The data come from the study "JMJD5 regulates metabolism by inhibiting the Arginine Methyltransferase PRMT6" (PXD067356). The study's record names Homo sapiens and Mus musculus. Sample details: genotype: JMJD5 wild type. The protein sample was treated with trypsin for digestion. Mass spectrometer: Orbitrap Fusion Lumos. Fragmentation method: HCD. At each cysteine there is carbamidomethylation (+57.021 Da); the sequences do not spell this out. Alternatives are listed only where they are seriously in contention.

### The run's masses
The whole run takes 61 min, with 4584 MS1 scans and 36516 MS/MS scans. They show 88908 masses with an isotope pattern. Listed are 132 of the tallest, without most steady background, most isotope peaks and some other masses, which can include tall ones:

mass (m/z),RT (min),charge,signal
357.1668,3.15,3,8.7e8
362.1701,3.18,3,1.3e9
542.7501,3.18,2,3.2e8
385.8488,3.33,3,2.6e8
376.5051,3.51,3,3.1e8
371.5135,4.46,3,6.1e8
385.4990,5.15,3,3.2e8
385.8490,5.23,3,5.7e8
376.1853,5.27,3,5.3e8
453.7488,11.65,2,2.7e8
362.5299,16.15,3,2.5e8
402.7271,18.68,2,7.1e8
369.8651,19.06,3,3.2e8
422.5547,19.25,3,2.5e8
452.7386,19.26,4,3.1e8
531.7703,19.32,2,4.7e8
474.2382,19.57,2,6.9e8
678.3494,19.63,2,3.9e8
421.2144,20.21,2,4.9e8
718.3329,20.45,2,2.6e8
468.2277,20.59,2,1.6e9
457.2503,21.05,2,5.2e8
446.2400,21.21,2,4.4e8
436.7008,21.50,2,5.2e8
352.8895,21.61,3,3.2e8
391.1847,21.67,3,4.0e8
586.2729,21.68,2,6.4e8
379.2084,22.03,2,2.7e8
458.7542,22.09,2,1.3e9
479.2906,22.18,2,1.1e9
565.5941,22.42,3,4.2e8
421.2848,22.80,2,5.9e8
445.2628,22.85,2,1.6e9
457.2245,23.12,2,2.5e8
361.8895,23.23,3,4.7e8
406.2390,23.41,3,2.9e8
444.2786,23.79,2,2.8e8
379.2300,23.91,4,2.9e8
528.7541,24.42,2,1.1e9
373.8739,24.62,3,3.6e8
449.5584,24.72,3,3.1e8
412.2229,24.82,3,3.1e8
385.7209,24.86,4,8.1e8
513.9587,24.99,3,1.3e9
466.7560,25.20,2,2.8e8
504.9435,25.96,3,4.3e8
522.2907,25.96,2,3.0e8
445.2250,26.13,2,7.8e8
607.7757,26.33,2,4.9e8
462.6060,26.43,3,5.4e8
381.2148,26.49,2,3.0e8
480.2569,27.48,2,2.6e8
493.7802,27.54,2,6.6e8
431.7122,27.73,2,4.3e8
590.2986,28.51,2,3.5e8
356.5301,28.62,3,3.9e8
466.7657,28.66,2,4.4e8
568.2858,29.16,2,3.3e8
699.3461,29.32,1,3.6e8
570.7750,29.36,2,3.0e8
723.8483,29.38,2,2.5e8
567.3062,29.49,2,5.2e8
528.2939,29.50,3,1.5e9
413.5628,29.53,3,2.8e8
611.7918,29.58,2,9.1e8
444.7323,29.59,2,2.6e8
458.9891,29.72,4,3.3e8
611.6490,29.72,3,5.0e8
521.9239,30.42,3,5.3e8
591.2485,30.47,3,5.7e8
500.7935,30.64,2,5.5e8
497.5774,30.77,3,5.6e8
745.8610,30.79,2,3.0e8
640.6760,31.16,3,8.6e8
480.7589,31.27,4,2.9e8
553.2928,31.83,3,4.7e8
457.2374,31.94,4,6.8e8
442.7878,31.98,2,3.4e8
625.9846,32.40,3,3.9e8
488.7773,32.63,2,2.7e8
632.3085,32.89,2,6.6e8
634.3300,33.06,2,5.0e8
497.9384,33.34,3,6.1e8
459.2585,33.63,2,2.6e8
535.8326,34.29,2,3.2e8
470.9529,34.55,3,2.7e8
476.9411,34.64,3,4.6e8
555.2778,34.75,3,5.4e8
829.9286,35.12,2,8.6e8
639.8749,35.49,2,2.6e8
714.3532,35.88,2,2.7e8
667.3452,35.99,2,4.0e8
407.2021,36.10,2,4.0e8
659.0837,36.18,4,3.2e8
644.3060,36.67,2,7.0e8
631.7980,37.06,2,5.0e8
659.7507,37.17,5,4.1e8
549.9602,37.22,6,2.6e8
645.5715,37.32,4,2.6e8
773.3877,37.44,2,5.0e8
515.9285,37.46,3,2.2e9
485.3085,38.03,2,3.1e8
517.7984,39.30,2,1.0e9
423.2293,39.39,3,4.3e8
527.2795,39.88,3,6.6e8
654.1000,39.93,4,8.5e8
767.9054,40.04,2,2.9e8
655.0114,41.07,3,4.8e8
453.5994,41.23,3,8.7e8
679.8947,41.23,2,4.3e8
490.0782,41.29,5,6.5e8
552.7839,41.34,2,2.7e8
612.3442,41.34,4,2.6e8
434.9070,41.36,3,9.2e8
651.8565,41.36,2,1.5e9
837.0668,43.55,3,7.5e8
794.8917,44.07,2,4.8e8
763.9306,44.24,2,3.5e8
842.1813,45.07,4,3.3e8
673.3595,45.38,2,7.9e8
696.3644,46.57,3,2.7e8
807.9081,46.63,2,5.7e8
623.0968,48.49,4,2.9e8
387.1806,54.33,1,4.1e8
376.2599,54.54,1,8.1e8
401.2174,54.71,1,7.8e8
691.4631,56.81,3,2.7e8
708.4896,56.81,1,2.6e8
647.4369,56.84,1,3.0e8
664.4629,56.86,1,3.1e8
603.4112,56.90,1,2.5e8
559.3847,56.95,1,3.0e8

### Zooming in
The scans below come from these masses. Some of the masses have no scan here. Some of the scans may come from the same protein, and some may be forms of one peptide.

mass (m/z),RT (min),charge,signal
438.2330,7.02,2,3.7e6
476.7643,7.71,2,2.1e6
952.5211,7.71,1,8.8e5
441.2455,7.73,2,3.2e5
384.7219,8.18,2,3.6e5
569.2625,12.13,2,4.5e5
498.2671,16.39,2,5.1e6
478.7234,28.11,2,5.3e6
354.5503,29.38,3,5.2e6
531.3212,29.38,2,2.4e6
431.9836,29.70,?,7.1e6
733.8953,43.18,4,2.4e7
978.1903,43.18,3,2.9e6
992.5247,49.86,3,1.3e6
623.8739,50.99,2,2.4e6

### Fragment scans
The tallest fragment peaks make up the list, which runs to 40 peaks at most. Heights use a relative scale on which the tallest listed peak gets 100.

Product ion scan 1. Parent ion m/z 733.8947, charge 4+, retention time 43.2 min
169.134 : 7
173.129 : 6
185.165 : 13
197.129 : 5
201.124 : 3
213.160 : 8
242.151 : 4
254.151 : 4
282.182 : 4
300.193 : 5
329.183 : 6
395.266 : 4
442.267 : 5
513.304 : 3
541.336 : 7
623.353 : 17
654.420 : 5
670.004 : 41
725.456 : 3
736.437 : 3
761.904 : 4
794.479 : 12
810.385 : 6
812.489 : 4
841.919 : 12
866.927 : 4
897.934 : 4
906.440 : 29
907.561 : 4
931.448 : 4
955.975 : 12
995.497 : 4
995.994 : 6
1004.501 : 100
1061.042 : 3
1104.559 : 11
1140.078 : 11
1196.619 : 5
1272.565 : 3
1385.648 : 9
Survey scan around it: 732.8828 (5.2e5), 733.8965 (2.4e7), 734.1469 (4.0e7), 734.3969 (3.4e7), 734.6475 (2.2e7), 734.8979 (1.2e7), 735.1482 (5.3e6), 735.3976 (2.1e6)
Sequence: VLSLQIASIPVECSQRSAQELPHIEK (99%)
Protein: Nuclear factor of activated T-cells, cytoplasmic 3 (NFATC3, Q12968)
Matched peaks:
169.134  int(PV-CO)
173.129  int(LS-CO)
185.165  a2
197.129  int(PV)
201.124  int(LS)
213.160  b2
242.151  int(LQ)
282.182  b3-H2O
300.193  b3
329.183  int(SLQ)
395.266  b4-H2O
442.267  int(LSLQ)
541.336  b5
623.353  y5
654.420  b6
670.004  y17+++
725.456  b7
736.437  y6
761.904  y13++
794.479  b8-H2O
812.489  b8
841.919  y14++
897.934  y15-NH3++
906.440  y15++
907.561  b9-H2O
955.975  y16++
995.497  y17-H2O++
995.994  y17-NH3++
1004.501  y17++
1061.042  y18++
1104.559  y19++
1140.078  y20++
1196.619  y21++

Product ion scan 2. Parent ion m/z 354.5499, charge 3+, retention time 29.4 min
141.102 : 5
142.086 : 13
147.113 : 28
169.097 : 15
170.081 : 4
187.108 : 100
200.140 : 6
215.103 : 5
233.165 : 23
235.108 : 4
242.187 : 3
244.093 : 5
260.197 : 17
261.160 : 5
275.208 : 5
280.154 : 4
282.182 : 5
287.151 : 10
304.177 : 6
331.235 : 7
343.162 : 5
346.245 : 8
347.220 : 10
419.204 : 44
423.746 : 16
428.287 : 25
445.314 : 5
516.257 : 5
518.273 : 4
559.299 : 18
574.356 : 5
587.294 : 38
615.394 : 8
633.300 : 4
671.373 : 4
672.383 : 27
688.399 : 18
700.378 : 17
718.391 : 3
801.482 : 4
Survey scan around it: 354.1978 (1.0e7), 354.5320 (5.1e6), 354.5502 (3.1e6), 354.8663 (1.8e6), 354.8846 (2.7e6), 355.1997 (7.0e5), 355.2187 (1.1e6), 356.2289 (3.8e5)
Sequence: LFLNEVAKK (99%)
Protein: E3 ubiquitin-protein ligase TRIM8 (TRIM8, Q9BZR9)
Matched peaks:
147.113  y1
233.165  a2
261.160  b2
275.208  y2
343.162  int(NEV)
346.245  y3
428.287  y4-NH3
445.314  y4
574.356  y5
671.373  y6-NH3
688.399  y6
801.482  y7

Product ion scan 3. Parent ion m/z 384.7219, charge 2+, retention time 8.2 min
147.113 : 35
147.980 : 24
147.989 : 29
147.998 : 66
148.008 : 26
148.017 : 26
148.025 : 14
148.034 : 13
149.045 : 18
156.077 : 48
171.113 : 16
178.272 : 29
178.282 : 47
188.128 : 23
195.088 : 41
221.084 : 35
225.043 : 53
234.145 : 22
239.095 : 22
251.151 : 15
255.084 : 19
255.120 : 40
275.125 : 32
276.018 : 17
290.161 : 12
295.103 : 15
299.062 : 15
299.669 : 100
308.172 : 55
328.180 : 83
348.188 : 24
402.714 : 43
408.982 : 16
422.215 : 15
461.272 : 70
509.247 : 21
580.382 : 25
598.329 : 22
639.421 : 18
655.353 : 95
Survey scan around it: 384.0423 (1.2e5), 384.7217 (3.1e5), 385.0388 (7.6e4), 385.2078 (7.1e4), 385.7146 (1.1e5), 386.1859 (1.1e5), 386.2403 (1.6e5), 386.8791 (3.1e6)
Sequence: IGHLNSK (99%)
Protein: E3 ubiquitin-protein ligase TRIM8 (TRIM8, Q9BZR9)
Matched peaks:
147.113  y1
171.113  b2
234.145  y2
290.161  b3-H2O
299.669  y5++
308.172  b3
328.180  y6++
348.188  y3
422.215  int(GHLN)
461.272  y4
598.329  y5
655.353  y6

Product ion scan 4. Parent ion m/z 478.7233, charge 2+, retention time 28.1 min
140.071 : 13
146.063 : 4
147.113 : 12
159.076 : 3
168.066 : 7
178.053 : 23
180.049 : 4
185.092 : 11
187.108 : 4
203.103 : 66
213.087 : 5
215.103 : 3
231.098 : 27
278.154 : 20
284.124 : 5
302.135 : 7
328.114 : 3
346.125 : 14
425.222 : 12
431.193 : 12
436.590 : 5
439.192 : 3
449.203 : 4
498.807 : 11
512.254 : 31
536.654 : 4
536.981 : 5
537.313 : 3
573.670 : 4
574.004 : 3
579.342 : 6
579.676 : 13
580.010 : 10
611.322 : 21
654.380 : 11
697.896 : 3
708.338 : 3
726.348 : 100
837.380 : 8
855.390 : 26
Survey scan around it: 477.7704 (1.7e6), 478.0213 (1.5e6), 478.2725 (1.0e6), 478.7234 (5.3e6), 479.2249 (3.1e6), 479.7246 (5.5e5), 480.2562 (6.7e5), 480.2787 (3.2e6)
Sequence: TEDVSFMK (99%)
Protein: E3 ubiquitin-protein ligase TRIM8 (TRIM8, Q9BZR9)
Matched peaks:
147.113  y1
187.108  int(VS)
203.103  a2
213.087  b2-H2O
215.103  int(DV)
231.098  b2
278.154  y2
284.124  int(DVS-H2O)
302.135  int(DVS)
328.114  b3-H2O
346.125  b3
425.222  y3
449.203  int(DVSF)
512.254  y4
611.322  y5
708.338  y6-H2O
726.348  y6
837.380  y7-H2O
855.390  y7

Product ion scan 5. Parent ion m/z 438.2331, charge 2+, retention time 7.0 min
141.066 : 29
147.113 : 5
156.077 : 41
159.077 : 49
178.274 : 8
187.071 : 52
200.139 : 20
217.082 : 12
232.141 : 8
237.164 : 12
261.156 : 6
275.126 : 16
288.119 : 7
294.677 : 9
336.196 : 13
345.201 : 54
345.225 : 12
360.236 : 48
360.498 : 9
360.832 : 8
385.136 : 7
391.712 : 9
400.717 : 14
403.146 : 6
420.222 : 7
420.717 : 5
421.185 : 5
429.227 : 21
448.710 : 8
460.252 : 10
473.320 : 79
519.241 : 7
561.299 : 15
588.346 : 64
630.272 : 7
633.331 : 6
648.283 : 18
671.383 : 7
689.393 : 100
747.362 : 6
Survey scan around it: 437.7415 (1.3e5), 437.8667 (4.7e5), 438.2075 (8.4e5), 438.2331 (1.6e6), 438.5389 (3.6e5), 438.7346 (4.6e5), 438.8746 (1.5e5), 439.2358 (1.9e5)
Sequence: GETDIGRK (99%)
Protein: Nuclear factor of activated T-cells, cytoplasmic 3 (NFATC3, Q12968) (or a close relative)
Matched peaks:
147.113  y1
159.077  a2
187.071  b2
217.082  int(TD)
237.164  y4++
288.119  b3
294.677  y5++
336.196  y6-H2O++
345.201  y6++
360.236  y3
385.136  b4-H2O
400.717  y7-H2O++
403.146  b4
429.227  precursor-H2O++
473.320  y4
588.346  y5
671.383  y6-H2O
689.393  y6

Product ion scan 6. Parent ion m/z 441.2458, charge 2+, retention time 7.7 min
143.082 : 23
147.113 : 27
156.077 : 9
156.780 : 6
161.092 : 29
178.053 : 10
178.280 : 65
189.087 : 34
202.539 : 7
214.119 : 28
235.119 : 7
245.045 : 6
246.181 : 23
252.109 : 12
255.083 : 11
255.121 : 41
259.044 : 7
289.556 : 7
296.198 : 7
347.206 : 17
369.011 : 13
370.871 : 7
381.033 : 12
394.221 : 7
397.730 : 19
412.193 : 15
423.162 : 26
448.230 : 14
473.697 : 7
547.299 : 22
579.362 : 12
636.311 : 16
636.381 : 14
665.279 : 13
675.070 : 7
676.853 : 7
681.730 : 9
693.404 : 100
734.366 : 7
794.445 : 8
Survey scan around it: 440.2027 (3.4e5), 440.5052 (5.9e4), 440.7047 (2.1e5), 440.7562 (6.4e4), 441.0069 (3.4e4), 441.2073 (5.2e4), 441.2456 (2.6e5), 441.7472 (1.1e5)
Sequence: STGGHPVVK (99%)
Protein: Nuclear factor of activated T-cells, cytoplasmic 3 (NFATC3, Q12968)
Matched peaks:
147.113  y1
161.092  a2
189.087  b2
235.119  int(HP)
246.181  y2
252.109  int(GGH)
296.198  int(PVV)
347.206  y7++
397.730  y8++
579.362  y5
636.311  b7
636.381  y6
693.404  y7
794.445  y8

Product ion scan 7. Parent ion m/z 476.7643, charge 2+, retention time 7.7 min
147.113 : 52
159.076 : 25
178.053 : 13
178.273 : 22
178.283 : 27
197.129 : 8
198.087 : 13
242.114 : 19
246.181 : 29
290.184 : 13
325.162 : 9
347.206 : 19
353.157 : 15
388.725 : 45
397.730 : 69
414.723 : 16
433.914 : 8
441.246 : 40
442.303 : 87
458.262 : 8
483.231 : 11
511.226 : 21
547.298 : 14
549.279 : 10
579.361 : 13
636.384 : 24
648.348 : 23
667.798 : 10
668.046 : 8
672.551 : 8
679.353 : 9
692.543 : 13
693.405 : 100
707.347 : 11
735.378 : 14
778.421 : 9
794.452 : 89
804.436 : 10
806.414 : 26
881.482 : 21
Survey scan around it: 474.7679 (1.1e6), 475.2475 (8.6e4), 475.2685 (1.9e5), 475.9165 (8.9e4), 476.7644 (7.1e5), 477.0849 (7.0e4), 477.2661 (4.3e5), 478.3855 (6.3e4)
Against scan 6, the neutral mass is about 71.04 Da heavier. The two peak together, so the shorter may have broken off the longer in the ion source. Recurring here: scan 6's y1, y2, y5, y6, y7, y7++, y8 and y8++. Moved by the same mass: scan 6's b7 to 707.347 (b8 here).
Sequence: ASTGGHPVVK (99%)
Protein: Nuclear factor of activated T-cells, cytoplasmic 3 (NFATC3, Q12968)
Matched peaks:
147.113  y1
159.076  b2
197.129  int(PV)
242.114  b3-H2O
246.181  y2
290.184  y5++
347.206  y7++
353.157  int(TGGH)
388.725  y8-H2O++
397.730  y8++
441.246  y9++
442.303  y4
483.231  a6
511.226  b6
579.361  y5
636.384  y6
679.353  a8
693.405  y7
707.347  b8
778.421  a9
794.452  y8
806.414  b9
881.482  y9

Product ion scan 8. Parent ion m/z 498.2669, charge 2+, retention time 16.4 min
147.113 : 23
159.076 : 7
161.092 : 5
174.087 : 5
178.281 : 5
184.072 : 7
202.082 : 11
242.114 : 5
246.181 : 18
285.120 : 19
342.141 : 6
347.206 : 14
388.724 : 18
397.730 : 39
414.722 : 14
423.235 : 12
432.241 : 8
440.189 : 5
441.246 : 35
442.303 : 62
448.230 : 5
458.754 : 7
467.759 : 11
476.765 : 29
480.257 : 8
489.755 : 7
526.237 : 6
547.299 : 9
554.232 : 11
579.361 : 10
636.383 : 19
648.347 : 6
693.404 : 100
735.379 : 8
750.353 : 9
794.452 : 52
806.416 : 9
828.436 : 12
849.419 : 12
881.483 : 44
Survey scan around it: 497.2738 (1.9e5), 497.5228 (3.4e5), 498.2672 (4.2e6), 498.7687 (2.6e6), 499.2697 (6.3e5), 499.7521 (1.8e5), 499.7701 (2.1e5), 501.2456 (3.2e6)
Compared with scan 7, the neutral mass is about 43.01 Da heavier. Shared peaks include that scan's y5, y6, y7, y7++, y8, y8++, y9 and y9++. Shifted by that mass: that scan's b2 to 202.082, b6 to 554.232, b8 to 750.353, b9 to 849.419.
Sequence: (+43.01)-ASTGGHPVVK (85%)
Protein: Nuclear factor of activated T-cells, cytoplasmic 3 (NFATC3, Q12968)
Matched peaks:
147.113  y1
159.076  int(TG)
174.087  a2
184.072  b2-H2O
202.082  b2
246.181  y2
285.120  b3-H2O
342.141  b4-H2O
347.206  y7++
388.724  y8-H2O++
397.730  y8++
432.241  y9-H2O++
441.246  y9++
442.303  y4
489.755  precursor-NH3++
526.237  a6
554.232  b6
579.361  y5
636.383  y6
693.404  y7
750.353  b8
794.452  y8
849.419  b9
881.483  y9

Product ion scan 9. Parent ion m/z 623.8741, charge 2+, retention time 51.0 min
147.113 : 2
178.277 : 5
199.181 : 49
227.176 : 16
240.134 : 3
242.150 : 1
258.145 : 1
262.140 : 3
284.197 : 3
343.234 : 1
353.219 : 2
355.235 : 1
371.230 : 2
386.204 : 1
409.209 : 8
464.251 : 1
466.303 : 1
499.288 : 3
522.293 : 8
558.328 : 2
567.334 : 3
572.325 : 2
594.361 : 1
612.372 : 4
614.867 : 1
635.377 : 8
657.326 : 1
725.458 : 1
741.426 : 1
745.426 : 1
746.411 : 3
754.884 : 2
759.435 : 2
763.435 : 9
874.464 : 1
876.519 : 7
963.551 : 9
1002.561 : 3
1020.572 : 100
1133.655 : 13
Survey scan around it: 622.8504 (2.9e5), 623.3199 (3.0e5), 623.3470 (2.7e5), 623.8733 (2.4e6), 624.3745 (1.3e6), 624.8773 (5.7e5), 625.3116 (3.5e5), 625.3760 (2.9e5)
Sequence: LLGSLQLLFDK (99%)
Protein: E3 ubiquitin-protein ligase TRIM8 (TRIM8, Q9BZR9)
Matched peaks:
147.113  y1
199.181  a2
227.176  b2
240.134  int(LGS-H2O)
242.150  int(LQ)
258.145  int(LGS)
262.140  y2
284.197  b3
343.234  a4
353.219  b4-H2O
355.235  int(LQL)
371.230  b4
386.204  int(GSLQ)
409.209  y3
466.303  b5-H2O
522.293  y4
558.328  y10-H2O++
567.334  y10++
594.361  b6-H2O
612.372  b6
614.867  precursor-H2O++
635.377  y5
725.458  b7
745.426  y6-H2O
746.411  y6-NH3
763.435  y6
876.519  y7
963.551  y8
1002.561  y9-H2O
1020.572  y9
1133.655  y10

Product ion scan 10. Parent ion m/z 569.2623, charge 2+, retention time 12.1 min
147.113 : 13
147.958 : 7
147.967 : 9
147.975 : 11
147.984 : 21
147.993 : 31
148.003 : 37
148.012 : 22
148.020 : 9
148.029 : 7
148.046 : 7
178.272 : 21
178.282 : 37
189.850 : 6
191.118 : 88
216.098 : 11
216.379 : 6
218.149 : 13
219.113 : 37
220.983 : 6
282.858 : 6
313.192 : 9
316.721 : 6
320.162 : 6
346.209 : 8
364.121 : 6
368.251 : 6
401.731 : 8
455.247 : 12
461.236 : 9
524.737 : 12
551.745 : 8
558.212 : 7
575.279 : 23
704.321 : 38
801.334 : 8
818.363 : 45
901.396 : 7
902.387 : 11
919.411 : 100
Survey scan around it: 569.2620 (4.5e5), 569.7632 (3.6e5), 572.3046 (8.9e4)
Sequence: AFTNENDQAK (99%)
Protein: Kinesin-like protein KIF18A (KIF18A, Q8NI77)
Matched peaks:
147.113  y1
191.118  a2
216.098  int(TN)
218.149  y2
219.113  b2
320.162  b3
346.209  y3
461.236  y4
524.737  y9-H2O++
575.279  y5
704.321  y6
801.334  y7-NH3
818.363  y7
901.396  y8-H2O
902.387  y8-NH3
919.411  y8

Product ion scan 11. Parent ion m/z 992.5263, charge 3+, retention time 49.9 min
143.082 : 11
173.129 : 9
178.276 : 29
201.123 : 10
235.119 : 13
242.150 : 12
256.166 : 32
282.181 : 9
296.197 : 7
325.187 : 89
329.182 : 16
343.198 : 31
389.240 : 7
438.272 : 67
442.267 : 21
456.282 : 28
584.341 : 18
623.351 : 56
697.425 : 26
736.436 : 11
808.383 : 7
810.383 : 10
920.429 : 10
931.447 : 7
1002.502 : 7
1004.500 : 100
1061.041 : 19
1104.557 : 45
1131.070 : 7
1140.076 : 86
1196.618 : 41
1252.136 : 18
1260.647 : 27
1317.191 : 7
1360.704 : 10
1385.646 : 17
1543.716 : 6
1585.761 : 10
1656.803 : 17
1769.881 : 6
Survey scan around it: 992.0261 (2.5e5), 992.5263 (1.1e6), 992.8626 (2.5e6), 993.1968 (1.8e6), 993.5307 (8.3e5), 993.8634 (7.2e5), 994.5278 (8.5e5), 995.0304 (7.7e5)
Sequence: (+43.01)-VLSLQIASIPVECSQRSAQELPHIEK (40%)
Protein: Nuclear factor of activated T-cells, cytoplasmic 3 (NFATC3, Q12968), if the peptide is right
Matched peaks:
143.082  b1
173.129  int(LS-CO)
201.123  int(LS)
235.119  int(PH)
242.150  int(LQ)
256.166  b2
325.187  b3-H2O
329.182  int(SLQ)
343.198  b3
389.240  y3
438.272  b4-H2O
442.267  int(LSLQ)
456.282  b4
584.341  b5
623.351  y5
697.425  b6
736.436  y6
1004.500  y17++
1061.041  y18++
1104.557  y19++
1131.070  y20-H2O++
1140.076  y20++
1196.618  y21++
1252.136  y22-NH3++
1260.647  y22++
1317.191  y23++
1360.704  y24++

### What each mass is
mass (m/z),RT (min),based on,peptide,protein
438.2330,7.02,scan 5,GETDIGRK,NFATC3 (or a close relative)
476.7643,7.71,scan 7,ASTGGHPVVK,NFATC3
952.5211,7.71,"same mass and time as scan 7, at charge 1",ASTGGHPVVK,NFATC3
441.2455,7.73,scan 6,STGGHPVVK,NFATC3
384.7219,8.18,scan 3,IGHLNSK,TRIM8
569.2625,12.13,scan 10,AFTNENDQAK,KIF18A
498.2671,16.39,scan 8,(+43.01)-ASTGGHPVVK,NFATC3
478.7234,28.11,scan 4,TEDVSFMK,TRIM8
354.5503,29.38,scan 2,LFLNEVAKK,TRIM8
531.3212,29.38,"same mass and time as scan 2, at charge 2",LFLNEVAKK,TRIM8
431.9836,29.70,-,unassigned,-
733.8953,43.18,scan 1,VLSLQIASIPVECSQRSAQELPHIEK,NFATC3
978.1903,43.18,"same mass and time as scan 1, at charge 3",VLSLQIASIPVECSQRSAQELPHIEK,NFATC3
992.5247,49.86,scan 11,(+43.01)-VLSLQIASIPVECSQRSAQELPHIEK (only a guess),"NFATC3, if the peptide is right"
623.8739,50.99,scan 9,LLGSLQLLFDK,TRIM8

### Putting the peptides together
- Scans 1, 5, 6, 7 and 8: 4 peptides of Nuclear factor of activated T-cells, cytoplasmic 3 (NFATC3, Q12968). These scans cover residues 458-467, 553-560 and 579-604 of its 1075 residues. 1 of the peptides could also come from a close relative. Scan 11 may belong here too.
- Scans 2, 3, 4 and 9: 4 peptides of E3 ubiquitin-protein ligase TRIM8 (TRIM8, Q9BZR9). These scans cover residues 282-300 and 325-340 of its 551 residues.